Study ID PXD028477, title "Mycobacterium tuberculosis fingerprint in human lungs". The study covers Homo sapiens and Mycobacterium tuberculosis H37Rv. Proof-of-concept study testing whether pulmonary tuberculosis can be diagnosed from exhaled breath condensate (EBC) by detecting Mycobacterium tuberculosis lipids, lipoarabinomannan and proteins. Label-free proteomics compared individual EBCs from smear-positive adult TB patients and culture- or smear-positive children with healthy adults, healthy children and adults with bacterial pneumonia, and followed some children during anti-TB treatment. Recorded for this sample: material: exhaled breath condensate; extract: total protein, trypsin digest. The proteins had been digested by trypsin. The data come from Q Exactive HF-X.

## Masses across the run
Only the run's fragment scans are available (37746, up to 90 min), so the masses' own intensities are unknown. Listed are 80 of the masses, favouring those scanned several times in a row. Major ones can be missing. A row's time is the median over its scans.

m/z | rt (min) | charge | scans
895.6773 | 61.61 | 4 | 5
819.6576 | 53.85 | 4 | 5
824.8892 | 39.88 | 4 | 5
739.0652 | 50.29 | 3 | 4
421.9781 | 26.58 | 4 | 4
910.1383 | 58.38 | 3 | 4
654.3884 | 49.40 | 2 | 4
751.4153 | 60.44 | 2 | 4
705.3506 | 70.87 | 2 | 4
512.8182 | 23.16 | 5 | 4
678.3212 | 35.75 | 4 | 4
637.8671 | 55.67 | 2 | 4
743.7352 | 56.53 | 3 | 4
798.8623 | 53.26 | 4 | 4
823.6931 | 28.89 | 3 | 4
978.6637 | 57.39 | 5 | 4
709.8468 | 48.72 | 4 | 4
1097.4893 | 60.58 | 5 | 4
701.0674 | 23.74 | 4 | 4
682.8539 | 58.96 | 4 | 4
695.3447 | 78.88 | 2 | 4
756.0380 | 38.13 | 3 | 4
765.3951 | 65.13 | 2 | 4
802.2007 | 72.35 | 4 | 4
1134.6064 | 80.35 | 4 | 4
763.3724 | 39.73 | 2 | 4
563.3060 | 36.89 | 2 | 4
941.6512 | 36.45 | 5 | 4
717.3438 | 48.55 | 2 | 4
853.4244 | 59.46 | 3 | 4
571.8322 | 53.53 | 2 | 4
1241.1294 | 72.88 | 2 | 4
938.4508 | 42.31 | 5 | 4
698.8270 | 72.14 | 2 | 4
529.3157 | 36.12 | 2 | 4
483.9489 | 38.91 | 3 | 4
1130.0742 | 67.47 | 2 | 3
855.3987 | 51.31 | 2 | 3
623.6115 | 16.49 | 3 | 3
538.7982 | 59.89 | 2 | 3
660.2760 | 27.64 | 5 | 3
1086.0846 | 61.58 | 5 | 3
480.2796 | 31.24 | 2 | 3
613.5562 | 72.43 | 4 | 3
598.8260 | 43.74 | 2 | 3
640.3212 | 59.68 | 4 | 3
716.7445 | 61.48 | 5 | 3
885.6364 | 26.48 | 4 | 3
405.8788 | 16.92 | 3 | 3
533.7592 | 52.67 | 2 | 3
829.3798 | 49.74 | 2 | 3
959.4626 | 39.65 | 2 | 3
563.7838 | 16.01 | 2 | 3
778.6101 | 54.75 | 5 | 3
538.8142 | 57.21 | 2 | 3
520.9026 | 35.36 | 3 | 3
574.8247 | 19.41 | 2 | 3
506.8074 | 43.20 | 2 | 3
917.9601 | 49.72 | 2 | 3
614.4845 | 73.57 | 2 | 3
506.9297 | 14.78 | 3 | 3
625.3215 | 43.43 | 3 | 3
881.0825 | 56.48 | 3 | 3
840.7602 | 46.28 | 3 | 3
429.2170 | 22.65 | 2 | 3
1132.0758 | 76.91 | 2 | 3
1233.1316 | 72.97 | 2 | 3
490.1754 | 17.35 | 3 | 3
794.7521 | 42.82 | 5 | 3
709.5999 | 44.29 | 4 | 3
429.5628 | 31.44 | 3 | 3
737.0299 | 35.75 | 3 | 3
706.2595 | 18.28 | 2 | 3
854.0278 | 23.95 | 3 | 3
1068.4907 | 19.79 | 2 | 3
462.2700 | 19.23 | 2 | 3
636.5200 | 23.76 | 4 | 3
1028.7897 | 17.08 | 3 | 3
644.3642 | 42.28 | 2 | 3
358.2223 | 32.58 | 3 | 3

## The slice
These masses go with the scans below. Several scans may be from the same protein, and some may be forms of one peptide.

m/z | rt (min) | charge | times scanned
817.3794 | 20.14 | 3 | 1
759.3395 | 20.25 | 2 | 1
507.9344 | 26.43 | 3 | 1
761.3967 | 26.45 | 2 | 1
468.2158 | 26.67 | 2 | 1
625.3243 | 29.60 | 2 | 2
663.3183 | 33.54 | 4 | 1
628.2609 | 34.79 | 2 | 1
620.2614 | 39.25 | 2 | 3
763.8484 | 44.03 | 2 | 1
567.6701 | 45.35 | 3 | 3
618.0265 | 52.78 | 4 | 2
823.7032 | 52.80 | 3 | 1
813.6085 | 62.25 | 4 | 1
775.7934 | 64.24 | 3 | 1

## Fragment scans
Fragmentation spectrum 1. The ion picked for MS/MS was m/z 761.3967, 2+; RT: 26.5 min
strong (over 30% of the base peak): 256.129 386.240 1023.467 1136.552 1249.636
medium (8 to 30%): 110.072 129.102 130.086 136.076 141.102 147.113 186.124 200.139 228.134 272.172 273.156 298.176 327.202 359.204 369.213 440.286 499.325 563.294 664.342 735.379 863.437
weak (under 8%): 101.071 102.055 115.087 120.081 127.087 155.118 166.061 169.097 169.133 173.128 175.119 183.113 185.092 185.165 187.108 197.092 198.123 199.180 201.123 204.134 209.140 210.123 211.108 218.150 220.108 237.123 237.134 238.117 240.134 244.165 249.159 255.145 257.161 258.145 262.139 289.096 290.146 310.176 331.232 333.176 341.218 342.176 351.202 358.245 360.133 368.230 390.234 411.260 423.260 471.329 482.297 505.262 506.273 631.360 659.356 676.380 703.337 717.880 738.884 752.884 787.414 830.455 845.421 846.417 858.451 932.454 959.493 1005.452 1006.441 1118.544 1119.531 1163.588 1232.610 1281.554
Top candidate: SK[Carbamidomethyl]LIC[Carbamidomethyl]QATGFSPR
How sure: likely, 75%
Also possible: none in contention
From: Immunoglobulin heavy constant mu (IGHM, P01871) (or a close relative), if the peptide is right
Assigned peaks: 101.071 [imm(Q)], 120.081 [imm(F)], 175.119 [y1], 185.092 [SP internal], 255.145 [b2-H2O], 256.129 [b2-NH3], 272.172 [y2], 273.156 [b2], 289.096 [C[Carbamidomethyl]Q internal], 342.176 [y3-NH3], 358.245 [a3], 359.204 [y3], 360.133 [C[Carbamidomethyl]QA internal], 368.230 [b3-H2O], 369.213 [b3-NH3], 386.240 [b3], 471.329 [a4], 482.297 [b4-NH3], 499.325 [b4], 506.273 [y4], 563.294 [y5], 631.360 [a5], 659.356 [b5], 664.342 [y6], 717.880 [y12++], 735.379 [y7], 752.884 [p-NH3++], 787.414 [b6], 830.455 [a7], 845.421 [y8-H2O], 846.417 [y8-NH3], 858.451 [b7], 863.437 [y8], 959.493 [b8], 1005.452 [y9-H2O], 1006.441 [y9-NH3], 1023.467 [y9], 1118.544 [y10-H2O], 1119.531 [y10-NH3], 1136.552 [y10], 1163.588 [b10], 1232.610 [b11-H2O], 1249.636 [y11]

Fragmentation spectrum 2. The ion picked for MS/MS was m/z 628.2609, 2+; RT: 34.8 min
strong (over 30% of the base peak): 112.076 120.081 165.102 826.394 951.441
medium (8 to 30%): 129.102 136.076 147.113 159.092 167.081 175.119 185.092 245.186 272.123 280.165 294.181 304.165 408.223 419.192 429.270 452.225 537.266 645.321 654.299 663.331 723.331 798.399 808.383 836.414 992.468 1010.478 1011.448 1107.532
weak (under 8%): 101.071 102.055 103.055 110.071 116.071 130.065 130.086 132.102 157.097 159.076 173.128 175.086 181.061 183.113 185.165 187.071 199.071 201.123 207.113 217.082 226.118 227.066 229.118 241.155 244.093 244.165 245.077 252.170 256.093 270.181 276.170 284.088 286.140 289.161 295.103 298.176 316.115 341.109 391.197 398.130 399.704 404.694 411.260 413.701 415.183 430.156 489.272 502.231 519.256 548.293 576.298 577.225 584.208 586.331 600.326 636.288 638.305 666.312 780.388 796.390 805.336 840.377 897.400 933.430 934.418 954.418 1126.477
Top candidate: EDGGGWW[Oxidation]YNR
How sure: possible, 40%
Also possible: none in contention
From: Fibrinogen beta chain (FGB, P02675), if the peptide is right
Assigned peaks: 102.055 [a1], 136.076 [imm(Y)], 159.092 [imm(W)], 175.119 [y1], 217.082 [a2], 227.066 [b2-H2O], 245.077 [b2], 284.088 [b3-H2O], 289.161 [y2], 341.109 [b4-H2O], 398.130 [b5-H2O], 452.225 [y3], 584.208 [b6-H2O], 636.288 [y4-H2O], 654.299 [y4], 840.377 [y5], 897.400 [y6], 954.418 [y7], 1011.448 [y8], 1126.477 [y9]

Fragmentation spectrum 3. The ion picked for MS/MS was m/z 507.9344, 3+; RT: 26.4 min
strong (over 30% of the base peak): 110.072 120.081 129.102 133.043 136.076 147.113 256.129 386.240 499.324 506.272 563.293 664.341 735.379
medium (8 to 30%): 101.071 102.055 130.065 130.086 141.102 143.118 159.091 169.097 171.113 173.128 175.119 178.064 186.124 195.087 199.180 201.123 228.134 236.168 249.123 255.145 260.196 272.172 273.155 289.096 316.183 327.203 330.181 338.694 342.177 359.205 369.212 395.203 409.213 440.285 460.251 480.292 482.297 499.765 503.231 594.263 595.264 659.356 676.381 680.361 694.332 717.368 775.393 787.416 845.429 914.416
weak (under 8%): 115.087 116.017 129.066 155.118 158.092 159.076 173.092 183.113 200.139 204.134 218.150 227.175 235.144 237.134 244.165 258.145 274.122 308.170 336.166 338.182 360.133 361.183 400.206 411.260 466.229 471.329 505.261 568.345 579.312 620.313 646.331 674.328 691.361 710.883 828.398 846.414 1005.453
Top candidate: [Carbamidomethyl]-SKLIC[Carbamidomethyl]QATGFSPR
How sure: possible, 40%
Also possible: SK[Carbamidomethyl]LIC[Carbamidomethyl]QATGFSPR - unlikely, 35%
The doubt is over which residue is modified.
From: Immunoglobulin heavy constant mu (IGHM, P01871) (or a close relative), if the peptide is right
Assigned peaks for the first candidate: 101.071 [imm(Q)], 120.081 [imm(F)], 133.043 [imm(C(cam))], 158.092 [y1-NH3], 159.076 [TG internal], 173.092 [AT internal], 175.119 [y1], 199.180 [LI-CO internal], 227.175 [LI internal], 255.145 [b2-H2O], 256.129 [b2-NH3], 272.172 [y2], 273.155 [b2], 274.122 [IC[Carbamidomethyl] internal], 289.096 [C[Carbamidomethyl]Q internal], 330.181 [b5++], 342.177 [y3-NH3], 359.205 [y3], 360.133 [C[Carbamidomethyl]QA internal], 369.212 [b3-NH3], 386.240 [b3], 471.329 [a4], 482.297 [b4-NH3], 499.324 [b4], 503.231 [y9-H2O++], 506.272 [y4], 563.293 [y5], 646.331 [y6-H2O], 659.356 [b5], 664.341 [y6], 680.361 [y12-H2O++], 717.368 [y7-H2O], 735.379 [y7], 787.416 [b6], 845.429 [y8-H2O], 846.414 [y8-NH3], 1005.453 [y9-H2O]

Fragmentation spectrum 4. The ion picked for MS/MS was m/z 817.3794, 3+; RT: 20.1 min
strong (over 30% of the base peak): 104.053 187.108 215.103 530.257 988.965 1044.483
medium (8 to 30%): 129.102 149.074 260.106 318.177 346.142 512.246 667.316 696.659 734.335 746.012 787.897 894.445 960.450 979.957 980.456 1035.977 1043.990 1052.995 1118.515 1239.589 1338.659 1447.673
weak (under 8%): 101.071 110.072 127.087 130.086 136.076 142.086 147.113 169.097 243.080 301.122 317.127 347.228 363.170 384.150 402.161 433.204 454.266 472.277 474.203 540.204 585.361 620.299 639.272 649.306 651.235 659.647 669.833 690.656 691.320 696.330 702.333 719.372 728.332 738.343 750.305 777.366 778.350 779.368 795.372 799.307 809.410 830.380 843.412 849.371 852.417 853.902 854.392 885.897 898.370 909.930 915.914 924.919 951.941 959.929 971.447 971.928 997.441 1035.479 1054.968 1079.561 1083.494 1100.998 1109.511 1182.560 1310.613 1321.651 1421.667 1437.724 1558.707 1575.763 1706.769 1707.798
Top candidate: DVMQGTDEHVVC[Carbamidomethyl]K[Carboxymethyl]VQHPNGNK
How sure: likely, 75%
Also possible: none in contention
From: Immunoglobulin heavy constant mu (IGHM, P01871), if the peptide is right
Assigned peaks: 101.071 [imm(Q)], 104.053 [imm(M)], 110.072 [imm(H)], 129.102 [y1-H2O], 130.086 [y1-NH3], 147.113 [y1], 187.108 [a2], 215.103 [b2], 260.106 [MQ internal], 317.127 [MQG internal], 318.177 [y3], 346.142 [b3], 402.161 [QGTD internal], 474.203 [b4], 512.246 [y5-NH3], 620.299 [y10++], 649.306 [y6-NH3], 669.833 [y11++], 702.333 [y18+++], 719.372 [y12++], 746.012 [y19+++], 777.366 [y7-NH3], 787.897 [y13++], 843.412 [y14-H2O++], 852.417 [y14++], 909.930 [y15++], 951.941 [y16-NH3++], 960.450 [y16++], 979.957 [y17-H2O++], 980.456 [y17-NH3++], 988.965 [y17++], 1043.990 [y18-H2O++], 1044.483 [y18-NH3++], 1052.995 [y18++], 1079.561 [y9], 1109.511 [y19-H2O++], 1118.515 [y19++], 1239.589 [y10], 1338.659 [y11], 1437.724 [y12]

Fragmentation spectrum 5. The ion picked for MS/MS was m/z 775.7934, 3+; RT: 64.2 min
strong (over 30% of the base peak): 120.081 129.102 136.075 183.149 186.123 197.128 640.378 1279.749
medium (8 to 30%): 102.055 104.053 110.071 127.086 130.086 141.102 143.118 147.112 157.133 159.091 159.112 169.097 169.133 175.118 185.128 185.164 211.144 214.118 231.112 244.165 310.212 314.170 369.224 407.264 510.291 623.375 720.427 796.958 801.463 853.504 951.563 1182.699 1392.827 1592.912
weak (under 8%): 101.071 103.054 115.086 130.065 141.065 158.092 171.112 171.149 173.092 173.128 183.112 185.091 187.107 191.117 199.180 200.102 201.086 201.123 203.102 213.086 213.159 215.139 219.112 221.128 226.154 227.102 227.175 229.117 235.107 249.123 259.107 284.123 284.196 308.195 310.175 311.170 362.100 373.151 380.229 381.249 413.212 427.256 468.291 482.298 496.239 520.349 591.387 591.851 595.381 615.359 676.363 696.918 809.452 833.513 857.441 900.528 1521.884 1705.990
Top candidate: NVPLPVIAELPPK[Carbamidomethyl]VSVFVPPR
How sure: likely, 75%
Also possible: none in contention
From: Immunoglobulin heavy constant mu (IGHM, P01871) (or a close relative), if the peptide is right
Assigned peaks: 102.055 [imm(E)], 120.081 [imm(F)], 157.133 [IA-CO internal], 158.092 [y1-NH3], 159.112 [VS-CO internal], 169.097 [VS-H2O internal], 169.133 [VP-CO internal], 173.092 [AE-CO internal], 175.118 [y1], 183.149 [PL-CO internal], 185.128 [IA internal], 185.164 [VI-CO internal], 186.123 [a2], 187.107 [VS internal], 197.128 [VP internal], 201.086 [AE internal], 211.144 [PL internal], 213.159 [VI internal], 214.118 [b2], 284.196 [VIA internal], 308.195 [PLP internal], 310.212 [VPL internal], 311.170 [b3], 314.170 [IAE internal], 369.224 [y3], 380.229 [PPK[Carbamidomethyl] internal], 381.249 [PVIA internal], 407.264 [VPLP internal], 427.256 [IAEL internal], 468.291 [y4], 510.291 [PVIAE internal], 520.349 [PLPVI internal], 591.387 [PLPVIA internal], 591.851 [y10++], 615.359 [y5], 623.375 [PVIAEL internal], 640.378 [y11++], 696.918 [y12++], 796.958 [y14++], 801.463 [y7], 853.504 [y15++], 900.528 [y8], 951.563 [y17++], 1182.699 [y10], 1279.749 [y11], 1392.827 [y12], 1521.884 [y13], 1592.912 [y14], 1705.990 [y15]

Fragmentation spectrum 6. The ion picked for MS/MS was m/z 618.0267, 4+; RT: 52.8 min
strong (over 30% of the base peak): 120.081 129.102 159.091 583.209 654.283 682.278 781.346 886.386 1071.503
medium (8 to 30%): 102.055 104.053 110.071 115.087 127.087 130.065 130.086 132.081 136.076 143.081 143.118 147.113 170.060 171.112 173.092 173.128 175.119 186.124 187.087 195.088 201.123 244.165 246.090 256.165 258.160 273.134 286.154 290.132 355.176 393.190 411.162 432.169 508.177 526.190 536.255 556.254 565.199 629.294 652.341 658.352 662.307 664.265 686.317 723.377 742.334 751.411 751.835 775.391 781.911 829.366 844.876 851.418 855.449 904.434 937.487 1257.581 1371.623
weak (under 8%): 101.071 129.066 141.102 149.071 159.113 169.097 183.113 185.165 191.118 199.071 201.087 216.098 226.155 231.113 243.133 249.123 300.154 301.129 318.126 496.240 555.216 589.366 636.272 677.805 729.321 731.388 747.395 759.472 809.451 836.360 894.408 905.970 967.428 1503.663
Top candidate: HGTDDGVVWMNWK[Carbamidomethyl]GSWYSMR
How sure: probable, 90%
Also possible: none in contention
From: Fibrinogen beta chain (FGB, P02675)
Assigned peaks: 104.053 [imm(M)], 110.071 [imm(H)], 136.076 [imm(Y)], 159.091 [imm(W)], 175.119 [y1], 195.088 [b2], 246.090 [MN internal], 256.165 [GVV internal], 258.160 [VW-CO internal], 273.134 [NW-CO internal], 286.154 [VW internal], 290.132 [WM-CO internal], 301.129 [NW internal], 318.126 [WM internal], 393.190 [y3], 411.162 [b4], 432.169 [WMN internal], 508.177 [b5-H2O], 526.190 [b5], 536.255 [y8++], 555.216 [a6], 556.254 [y4], 565.199 [b6-H2O], 583.209 [b6], 629.294 [y9++], 654.283 [a7], 664.265 [b7-H2O], 677.805 [y10-NH3++], 682.278 [b7], 686.317 [y10++], 742.334 [y5], 751.835 [y11++], 781.346 [b8], 829.366 [y6], 836.360 [y12-NH3++], 844.876 [y12++], 886.386 [y7], 894.408 [y13++], 967.428 [b9], 1071.503 [y8], 1257.581 [y9], 1371.623 [y10]

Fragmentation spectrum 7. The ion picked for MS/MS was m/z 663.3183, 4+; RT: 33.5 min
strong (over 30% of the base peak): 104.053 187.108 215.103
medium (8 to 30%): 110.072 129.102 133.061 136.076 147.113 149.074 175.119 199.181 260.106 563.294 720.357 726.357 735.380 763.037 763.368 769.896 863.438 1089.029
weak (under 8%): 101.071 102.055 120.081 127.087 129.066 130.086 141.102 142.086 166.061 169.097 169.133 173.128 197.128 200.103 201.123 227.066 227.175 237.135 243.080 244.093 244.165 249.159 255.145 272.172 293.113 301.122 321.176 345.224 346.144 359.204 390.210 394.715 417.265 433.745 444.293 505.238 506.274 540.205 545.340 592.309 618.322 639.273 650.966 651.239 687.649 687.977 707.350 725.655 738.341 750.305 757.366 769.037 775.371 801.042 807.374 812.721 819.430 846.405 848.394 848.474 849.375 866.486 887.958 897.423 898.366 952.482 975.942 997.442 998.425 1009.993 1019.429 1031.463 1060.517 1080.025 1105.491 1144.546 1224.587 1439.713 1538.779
Top candidate: DVMQGTDEHVVC[Carbamidomethyl]KVQHPN[Deamidated]GNKEK
How sure: likely, 65%
Also possible: DVMQGTDEHVVC[Carbamidomethyl]KVQHPNGN[Deamidated]KEK - unlikely, 20%; DVMQGTDEHVVC[Carbamidomethyl]KVQ[Deamidated]HPNGNKEK - unlikely, 10%
The doubt is over which residue is modified.
From: Immunoglobulin heavy constant mu (IGHM, P01871)
Assigned peaks for the first candidate: 101.071 [imm(Q)], 102.055 [imm(E)], 104.053 [imm(M)], 110.072 [imm(H)], 129.102 [y1-H2O], 130.086 [y1-NH3], 147.113 [y1], 187.108 [a2], 215.103 [b2], 237.135 [HV internal], 260.106 [MQ internal], 346.144 [b3], 592.309 [y15+++], 707.350 [y18+++], 720.357 [y12++], 726.357 [y19+++], 769.037 [y20+++], 769.896 [y13++], 812.721 [y21+++], 819.430 [y14++], 887.958 [y15++], 952.482 [y16++], 1009.993 [y17++], 1060.517 [y18++], 1080.025 [y19-H2O++], 1089.029 [y19++], 1144.546 [y20-NH3++], 1439.713 [y12], 1538.779 [y13]

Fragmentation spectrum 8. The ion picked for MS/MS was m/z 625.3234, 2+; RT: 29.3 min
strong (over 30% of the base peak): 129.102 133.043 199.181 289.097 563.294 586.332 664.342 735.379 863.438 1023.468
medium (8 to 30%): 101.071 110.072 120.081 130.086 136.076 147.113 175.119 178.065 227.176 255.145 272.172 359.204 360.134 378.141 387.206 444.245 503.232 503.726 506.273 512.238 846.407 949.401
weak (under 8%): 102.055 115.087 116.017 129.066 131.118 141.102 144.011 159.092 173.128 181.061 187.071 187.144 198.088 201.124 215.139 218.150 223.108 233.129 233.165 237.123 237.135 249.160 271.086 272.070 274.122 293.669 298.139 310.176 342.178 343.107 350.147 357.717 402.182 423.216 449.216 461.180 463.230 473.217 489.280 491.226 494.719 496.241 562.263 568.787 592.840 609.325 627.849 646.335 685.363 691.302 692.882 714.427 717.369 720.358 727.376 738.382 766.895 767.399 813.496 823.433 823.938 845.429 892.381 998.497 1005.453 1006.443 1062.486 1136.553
Top candidate: LIC[Carbamidomethyl]QATGFSPR
How sure: confident, 99%
Also possible: none in contention
From: Immunoglobulin heavy constant mu (IGHM, P01871) (or a close relative)
Assigned peaks: 101.071 [imm(Q)], 120.081 [imm(F)], 133.043 [imm(C(cam))], 175.119 [y1], 199.181 [a2], 227.176 [b2], 255.145 [y2-NH3], 272.172 [y2], 274.122 [IC[Carbamidomethyl] internal], 289.097 [C[Carbamidomethyl]Q internal], 342.178 [y3-NH3], 359.204 [y3], 360.134 [C[Carbamidomethyl]QA internal], 387.206 [b3], 402.182 [IC[Carbamidomethyl]Q internal], 423.216 [y8-H2O++], 461.180 [C[Carbamidomethyl]QAT internal], 473.217 [IC[Carbamidomethyl]QA internal], 503.232 [y9-H2O++], 503.726 [y9-NH3++], 506.273 [y4], 512.238 [y9++], 563.294 [y5], 646.335 [y6-H2O], 664.342 [y6], 717.369 [y7-H2O], 735.379 [y7], 845.429 [y8-H2O], 846.407 [y8-NH3], 863.438 [y8], 1005.453 [y9-H2O], 1006.443 [y9-NH3], 1023.468 [y9], 1136.553 [y10]

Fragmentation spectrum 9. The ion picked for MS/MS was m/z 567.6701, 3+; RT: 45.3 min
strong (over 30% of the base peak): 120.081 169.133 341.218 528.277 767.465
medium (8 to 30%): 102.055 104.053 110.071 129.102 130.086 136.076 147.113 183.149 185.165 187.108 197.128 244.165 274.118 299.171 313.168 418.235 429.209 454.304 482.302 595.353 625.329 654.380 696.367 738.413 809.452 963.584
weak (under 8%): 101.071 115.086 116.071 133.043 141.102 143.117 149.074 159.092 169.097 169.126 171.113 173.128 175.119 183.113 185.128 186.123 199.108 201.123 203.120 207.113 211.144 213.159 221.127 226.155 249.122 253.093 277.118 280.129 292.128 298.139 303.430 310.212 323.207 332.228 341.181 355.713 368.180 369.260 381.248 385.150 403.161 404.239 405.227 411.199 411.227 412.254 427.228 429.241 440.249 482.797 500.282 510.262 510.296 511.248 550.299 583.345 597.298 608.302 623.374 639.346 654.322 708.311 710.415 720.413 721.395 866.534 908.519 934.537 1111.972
Top candidate: EK[Carbamidomethyl]NVPLPVIAELPPK
How sure: possible, 45%
Also possible: [Carbamidomethyl]-EKNVPLPVIAELPPK - unlikely, 30%
The doubt is over which residue is modified.
From: Immunoglobulin heavy constant mu (IGHM, P01871), if the peptide is right
Assigned peaks for the first candidate: 102.055 [a1], 129.102 [y1-H2O], 130.086 [y1-NH3], 147.113 [y1], 169.133 [VP-CO internal], 171.113 [y3++], 183.149 [PL-CO internal], 185.128 [IA internal], 185.165 [VI-CO internal], 197.128 [VP internal], 211.144 [PL internal], 213.159 [VI internal], 226.155 [y2-H2O], 244.165 [y2], 298.139 [b2-NH3], 310.212 [VPL internal], 313.168 [b5++], 323.207 [y3-H2O], 341.218 [y3], 381.248 [PVIA internal], 411.199 [b3-H2O], 418.235 [b7++], 429.209 [b3], 454.304 [y4], 482.302 [y9++], 500.282 [a4], 510.262 [b4-H2O], 511.248 [b4-NH3], 528.277 [b4], 583.345 [y5], 608.302 [b5-NH3], 623.374 [PVIAEL internal], 625.329 [b5], 654.380 [y6], 710.415 [a6], 738.413 [b6], 767.465 [y7], 866.534 [y8], 934.537 [b8], 963.584 [y9]

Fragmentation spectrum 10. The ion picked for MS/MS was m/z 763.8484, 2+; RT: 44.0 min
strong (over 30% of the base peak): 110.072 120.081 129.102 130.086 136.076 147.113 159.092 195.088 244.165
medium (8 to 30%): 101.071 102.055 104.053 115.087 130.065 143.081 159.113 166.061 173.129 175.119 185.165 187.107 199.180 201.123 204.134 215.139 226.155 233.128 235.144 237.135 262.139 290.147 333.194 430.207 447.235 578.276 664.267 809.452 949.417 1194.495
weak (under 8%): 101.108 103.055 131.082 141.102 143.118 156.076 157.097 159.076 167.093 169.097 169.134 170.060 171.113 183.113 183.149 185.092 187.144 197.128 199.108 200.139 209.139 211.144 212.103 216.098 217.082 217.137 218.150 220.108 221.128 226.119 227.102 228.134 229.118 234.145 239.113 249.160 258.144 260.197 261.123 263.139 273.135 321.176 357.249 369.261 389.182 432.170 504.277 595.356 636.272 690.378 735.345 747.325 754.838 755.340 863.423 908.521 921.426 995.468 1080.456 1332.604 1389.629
Top candidate: HGTD[Dehydrated]DGVVWMNWK
How sure: unlikely, 30%
Also possible: HGTDD[Dehydrated]GVVWMNWK - unlikely, 30%; HGT[Dehydrated]DDGVVWMNWK - unlikely, 25%
The doubt is over which residue is modified.
From: Fibrinogen beta chain (FGB, P02675)
Assigned peaks for the first candidate: 101.108 [imm(K)], 104.053 [imm(M)], 110.072 [imm(H)], 129.102 [y1-H2O], 130.086 [y1-NH3], 147.113 [y1], 159.092 [imm(W)], 167.093 [a2], 195.088 [b2], 333.194 [y2], 430.207 [y3-NH3], 432.170 [WMN internal], 447.235 [y3], 578.276 [y4], 636.272 [a7], 664.267 [b7], 747.325 [y5-NH3], 754.838 [p-H2O++], 755.340 [p-NH3++], 863.423 [y6], 921.426 [a9], 949.417 [b9], 1080.456 [b10], 1194.495 [b11], 1332.604 [y11], 1389.629 [y12]

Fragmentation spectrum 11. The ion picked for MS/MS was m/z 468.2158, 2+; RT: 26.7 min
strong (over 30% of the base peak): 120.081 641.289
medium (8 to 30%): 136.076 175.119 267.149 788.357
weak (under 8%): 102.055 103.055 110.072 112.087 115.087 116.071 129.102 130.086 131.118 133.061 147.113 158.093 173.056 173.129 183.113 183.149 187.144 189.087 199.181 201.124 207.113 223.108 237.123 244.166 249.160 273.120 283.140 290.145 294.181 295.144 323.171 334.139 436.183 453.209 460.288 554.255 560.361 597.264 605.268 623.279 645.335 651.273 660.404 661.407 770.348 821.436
Top candidate: FFSTYDR
How sure: confident, 99%
Also possible: none in contention
From: Fibrinogen beta chain (FGB, P02675)
Assigned peaks: 112.087 [imm(R-NH3)], 120.081 [imm(F)], 136.076 [imm(Y)], 158.093 [y1-NH3], 175.119 [y1], 189.087 [ST internal], 267.149 [a2], 273.120 [y2-NH3], 290.145 [y2], 295.144 [b2], 436.183 [y3-NH3], 453.209 [y3], 554.255 [y4], 623.279 [y5-H2O], 641.289 [y5], 770.348 [y6-H2O], 788.357 [y6]

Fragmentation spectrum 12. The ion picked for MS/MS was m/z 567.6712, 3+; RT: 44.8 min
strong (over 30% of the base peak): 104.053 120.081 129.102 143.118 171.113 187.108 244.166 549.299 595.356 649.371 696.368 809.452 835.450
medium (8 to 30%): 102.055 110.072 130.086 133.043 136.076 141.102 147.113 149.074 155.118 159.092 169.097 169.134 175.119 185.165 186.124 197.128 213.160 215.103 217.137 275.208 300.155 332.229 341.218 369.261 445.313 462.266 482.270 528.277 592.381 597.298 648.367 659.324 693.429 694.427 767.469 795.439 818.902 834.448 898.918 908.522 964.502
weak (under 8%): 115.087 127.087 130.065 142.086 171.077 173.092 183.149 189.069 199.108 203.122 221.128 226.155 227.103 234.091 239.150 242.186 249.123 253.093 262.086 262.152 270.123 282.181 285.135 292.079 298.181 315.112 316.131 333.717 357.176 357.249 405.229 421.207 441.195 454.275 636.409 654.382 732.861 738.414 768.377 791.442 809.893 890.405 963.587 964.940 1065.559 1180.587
Top candidate: [Carbamidomethyl]-EKNVPLPVIAELPPK
How sure: unlikely, 20%
Also possible: EK[Carbamidomethyl]NVPLPVIAELPPK - unlikely, 15%
The doubt is over which residue is modified.
From: Immunoglobulin heavy constant mu (IGHM, P01871), if the peptide is right
Assigned peaks for the first candidate: 102.055 [imm(E)], 129.102 [y1-H2O], 130.086 [y1-NH3], 147.113 [y1], 171.113 [y3++], 226.155 [y2-H2O], 244.166 [y2], 341.218 [y3], 528.277 [b4], 654.382 [y6], 738.414 [b6], 767.469 [y7], 963.587 [y9]

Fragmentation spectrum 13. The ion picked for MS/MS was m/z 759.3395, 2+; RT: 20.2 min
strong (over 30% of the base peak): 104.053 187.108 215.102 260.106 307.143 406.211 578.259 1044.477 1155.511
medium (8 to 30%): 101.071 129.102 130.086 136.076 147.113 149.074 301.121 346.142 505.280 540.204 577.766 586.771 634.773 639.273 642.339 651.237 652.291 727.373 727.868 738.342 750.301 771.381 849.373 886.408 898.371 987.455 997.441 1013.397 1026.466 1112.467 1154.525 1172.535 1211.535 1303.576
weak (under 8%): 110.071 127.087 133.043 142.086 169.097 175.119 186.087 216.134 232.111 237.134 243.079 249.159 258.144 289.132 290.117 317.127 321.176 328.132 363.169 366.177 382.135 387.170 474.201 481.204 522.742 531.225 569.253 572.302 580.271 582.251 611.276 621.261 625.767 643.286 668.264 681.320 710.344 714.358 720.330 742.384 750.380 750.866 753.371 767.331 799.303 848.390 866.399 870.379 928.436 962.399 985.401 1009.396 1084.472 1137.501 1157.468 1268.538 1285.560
Top candidate: DVMQGTDEHVVC[Carbamidomethyl]K
How sure: confident, 99%
Also possible: none in contention
From: Immunoglobulin heavy constant mu (IGHM, P01871)
Assigned peaks: 101.071 [imm(Q)], 104.053 [imm(M)], 110.071 [imm(H)], 129.102 [y1-H2O], 130.086 [y1-NH3], 133.043 [imm(C(cam))], 147.113 [y1], 186.087 [QG internal], 187.108 [a2], 215.102 [b2], 232.111 [MQ-CO internal], 237.134 [HV internal], 260.106 [MQ internal], 289.132 [y2-H2O], 290.117 [y2-NH3], 307.143 [y2], 317.127 [MQG internal], 328.132 [b3-H2O], 346.142 [b3], 366.177 [EHV internal], 382.135 [DEH internal], 406.211 [y3], 474.201 [b4], 481.204 [DEHV internal], 505.280 [y4], 522.742 [y9++], 531.225 [b5], 577.766 [y10-H2O++], 578.259 [y10-NH3++], 586.771 [y10++], 642.339 [y5], 643.286 [y11-H2O++], 652.291 [y11++], 753.371 [y6-H2O], 771.381 [y6], 886.408 [y7], 985.401 [a9], 987.455 [y8], 1013.397 [b9], 1026.466 [y9-H2O], 1044.477 [y9], 1084.472 [a10], 1112.467 [b10], 1154.525 [y10-H2O], 1155.511 [y10-NH3], 1172.535 [y10], 1211.535 [b11], 1285.560 [y11-H2O], 1303.576 [y11]

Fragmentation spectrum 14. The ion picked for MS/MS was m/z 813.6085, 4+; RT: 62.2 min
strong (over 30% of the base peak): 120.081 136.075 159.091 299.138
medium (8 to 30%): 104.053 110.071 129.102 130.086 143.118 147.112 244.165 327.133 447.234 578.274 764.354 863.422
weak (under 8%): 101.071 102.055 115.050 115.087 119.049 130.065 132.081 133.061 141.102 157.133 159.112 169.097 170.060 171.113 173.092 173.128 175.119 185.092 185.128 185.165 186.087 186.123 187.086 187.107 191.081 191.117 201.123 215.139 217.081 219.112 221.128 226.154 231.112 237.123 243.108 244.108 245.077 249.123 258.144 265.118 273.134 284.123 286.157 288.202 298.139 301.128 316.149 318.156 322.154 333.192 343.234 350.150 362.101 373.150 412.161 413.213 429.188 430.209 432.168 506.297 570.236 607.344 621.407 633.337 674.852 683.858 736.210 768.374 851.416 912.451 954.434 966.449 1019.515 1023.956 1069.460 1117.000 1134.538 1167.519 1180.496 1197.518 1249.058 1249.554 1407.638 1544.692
Top candidate: YYWGGQYTWDMAK[Carbamidomethyl]HGTDDGVVWMNWK
How sure: likely, 70%
Also possible: none in contention
From: Fibrinogen beta chain (FGB, P02675), if the peptide is right
Assigned peaks: 101.071 [imm(Q)], 104.053 [imm(M)], 110.071 [imm(H)], 115.050 [GG internal], 129.102 [y1-H2O], 130.086 [y1-NH3], 136.075 [imm(Y)], 147.112 [y1], 159.091 [imm(W)], 186.087 [GQ internal], 217.081 [TD internal], 237.123 [YT-CO internal], 243.108 [GGQ internal], 244.108 [WG internal], 265.118 [YT internal], 273.134 [NW-CO internal], 286.157 [VW internal], 299.138 [a2], 301.128 [NW internal], 322.154 [YW-CO internal], 327.133 [b2], 333.192 [y2], 350.150 [YW internal], 429.188 [WGGQ internal], 430.209 [y3-NH3], 432.168 [WMN internal], 447.234 [y3], 570.236 [b4], 578.274 [y4], 764.354 [y5], 863.422 [y6], 966.449 [y16++], 1019.515 [y8], 1023.956 [y17++], 1117.000 [y18++], 1134.538 [y9], 1167.519 [y19++], 1249.058 [y20++], 1249.554 [y10], 1407.638 [y12], 1544.692 [y13]

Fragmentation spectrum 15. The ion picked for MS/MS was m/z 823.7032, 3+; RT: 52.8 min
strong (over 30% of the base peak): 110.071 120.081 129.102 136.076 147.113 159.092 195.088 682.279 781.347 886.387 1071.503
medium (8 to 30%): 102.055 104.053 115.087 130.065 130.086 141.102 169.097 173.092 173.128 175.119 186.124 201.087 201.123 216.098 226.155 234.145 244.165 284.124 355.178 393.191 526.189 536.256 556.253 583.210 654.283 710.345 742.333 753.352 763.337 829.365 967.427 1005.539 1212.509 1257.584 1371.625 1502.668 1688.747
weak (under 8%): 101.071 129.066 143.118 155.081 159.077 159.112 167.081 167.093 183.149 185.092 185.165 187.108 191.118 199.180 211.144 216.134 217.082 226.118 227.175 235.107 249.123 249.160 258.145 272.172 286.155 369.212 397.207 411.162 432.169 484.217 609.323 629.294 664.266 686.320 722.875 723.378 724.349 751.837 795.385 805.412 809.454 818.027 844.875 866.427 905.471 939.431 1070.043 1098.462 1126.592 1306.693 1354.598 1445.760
Same neutral mass as scan 6, at another charge and at about the same time. The peaks in common include that scan's y8, y8++, y9, y9++, y10, y10++, y11++ and y12++.
Top candidate: HGTDDGVVWMNWK[Carbamidomethyl]GSWYSMR
How sure: probable, 90%
Also possible: none in contention
From: Fibrinogen beta chain (FGB, P02675)
Assigned peaks: 104.053 [imm(M)], 110.071 [imm(H)], 136.076 [imm(Y)], 159.077 [GT internal], 159.092 [imm(W)], 167.093 [a2], 175.119 [y1], 195.088 [b2], 217.082 [TD internal], 286.155 [VW internal], 393.191 [y3], 411.162 [b4], 432.169 [WMN internal], 484.217 [b9++], 526.189 [b5], 536.256 [y8++], 556.253 [y4], 583.210 [b6], 629.294 [y9++], 654.283 [a7], 664.266 [b7-H2O], 682.279 [b7], 686.320 [y10++], 742.333 [y5], 751.837 [y11++], 753.352 [a8], 763.337 [b8-H2O], 781.347 [b8], 818.027 [p-NH3+++], 829.365 [y6], 844.875 [y12++], 886.387 [y7], 939.431 [a9], 967.427 [b9], 1071.503 [y8], 1098.462 [b10], 1212.509 [b11], 1257.584 [y9], 1354.598 [y10-NH3], 1371.625 [y10], 1502.668 [y11], 1688.747 [y12]

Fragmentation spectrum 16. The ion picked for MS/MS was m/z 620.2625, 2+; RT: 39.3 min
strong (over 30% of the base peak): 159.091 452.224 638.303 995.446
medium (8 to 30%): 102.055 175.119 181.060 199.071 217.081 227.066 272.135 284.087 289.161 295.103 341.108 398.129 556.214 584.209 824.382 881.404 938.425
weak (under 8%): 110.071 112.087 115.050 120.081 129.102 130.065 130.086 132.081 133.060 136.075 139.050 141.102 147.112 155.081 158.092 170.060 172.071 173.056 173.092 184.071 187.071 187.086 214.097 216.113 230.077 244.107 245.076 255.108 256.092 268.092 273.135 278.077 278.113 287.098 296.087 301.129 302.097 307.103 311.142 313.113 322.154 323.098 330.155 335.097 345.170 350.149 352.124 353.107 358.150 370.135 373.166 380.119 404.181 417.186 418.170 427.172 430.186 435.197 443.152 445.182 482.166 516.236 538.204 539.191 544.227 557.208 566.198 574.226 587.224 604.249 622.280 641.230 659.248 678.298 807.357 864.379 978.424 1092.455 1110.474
Top candidate: EDGGGWWYNR
How sure: confident, 99%
Also possible: none in contention
From: Fibrinogen beta chain (FGB, P02675)
Assigned peaks: 102.055 [a1], 112.087 [imm(R-NH3)], 115.050 [GG internal], 136.075 [imm(Y)], 158.092 [y1-NH3], 159.091 [imm(W)], 172.071 [GGG internal], 173.056 [DG internal], 175.119 [y1], 216.113 [GW-CO internal], 217.081 [a2], 227.066 [b2-H2O], 230.077 [DGG internal], 244.107 [GW internal], 245.076 [b2], 272.135 [y2-NH3], 278.113 [YN internal], 284.087 [b3-H2O], 287.098 [DGGG internal], 289.161 [y2], 301.129 [GGW internal], 302.097 [b3], 322.154 [WY-CO internal], 341.108 [b4-H2O], 345.170 [WW-CO internal], 350.149 [WY internal], 358.150 [GGGW internal], 373.166 [WW internal], 398.129 [b5-H2O], 404.181 [y5-NH3++], 430.186 [GWW internal], 435.197 [y3-NH3], 452.224 [y3], 584.209 [b6-H2O], 638.303 [y4], 807.357 [y5-NH3], 824.382 [y5], 864.379 [y6-NH3], 881.404 [y6], 938.425 [y7], 978.424 [y8-NH3], 995.446 [y8], 1092.455 [y9-H2O], 1110.474 [y9]

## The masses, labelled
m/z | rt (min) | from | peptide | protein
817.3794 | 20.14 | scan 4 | DVMQGTDEHVVC[Carbamidomethyl]K[Carboxymethyl]VQHPNGNK (uncertain) | IGHM, if the peptide is right
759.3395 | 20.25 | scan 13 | DVMQGTDEHVVC[Carbamidomethyl]K | IGHM
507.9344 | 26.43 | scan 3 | [Carbamidomethyl]-SKLIC[Carbamidomethyl]QATGFSPR (only a guess) | IGHM (or a close relative), if the peptide is right
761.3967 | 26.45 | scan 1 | SK[Carbamidomethyl]LIC[Carbamidomethyl]QATGFSPR (uncertain) | IGHM (or a close relative), if the peptide is right
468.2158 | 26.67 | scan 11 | FFSTYDR | FGB
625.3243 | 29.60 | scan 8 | LIC[Carbamidomethyl]QATGFSPR | IGHM (or a close relative)
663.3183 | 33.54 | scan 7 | DVMQGTDEHVVC[Carbamidomethyl]KVQHPN[Deamidated]GNKEK (site uncertain) | IGHM
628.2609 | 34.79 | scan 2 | EDGGGWW[Oxidation]YNR (only a guess) | FGB, if the peptide is right
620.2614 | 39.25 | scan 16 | EDGGGWWYNR | FGB
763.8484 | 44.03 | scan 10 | HGTD[Dehydrated]DGVVWMNWK (site uncertain) | FGB
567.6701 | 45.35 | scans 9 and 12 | EK[Carbamidomethyl]NVPLPVIAELPPK (only a guess) | IGHM, if the peptide is right
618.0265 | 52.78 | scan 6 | HGTDDGVVWMNWK[Carbamidomethyl]GSWYSMR | FGB
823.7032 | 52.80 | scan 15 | HGTDDGVVWMNWK[Carbamidomethyl]GSWYSMR | FGB
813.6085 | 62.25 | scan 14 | YYWGGQYTWDMAK[Carbamidomethyl]HGTDDGVVWMNWK (uncertain) | FGB, if the peptide is right
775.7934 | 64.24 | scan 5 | NVPLPVIAELPPK[Carbamidomethyl]VSVFVPPR (uncertain) | IGHM (or a close relative), if the peptide is right

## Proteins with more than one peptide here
- Scans 6, 10, 11, 15 and 16: 4 peptides of Fibrinogen beta chain (FGB, P02675). These scans cover residues 404-410, 427-436 and 459-478 of its 491 residues. Scans 2 and 14 may belong here too.
- Scans 7, 8 and 13: 3 peptides of Immunoglobulin heavy constant mu (IGHM, P01871). These scans cover residues 77-99 and 132-142 of its 474 residues. 1 of the peptides could also come from a close relative. Scans 1, 3, 4, 5, 9 and 12 may belong here too.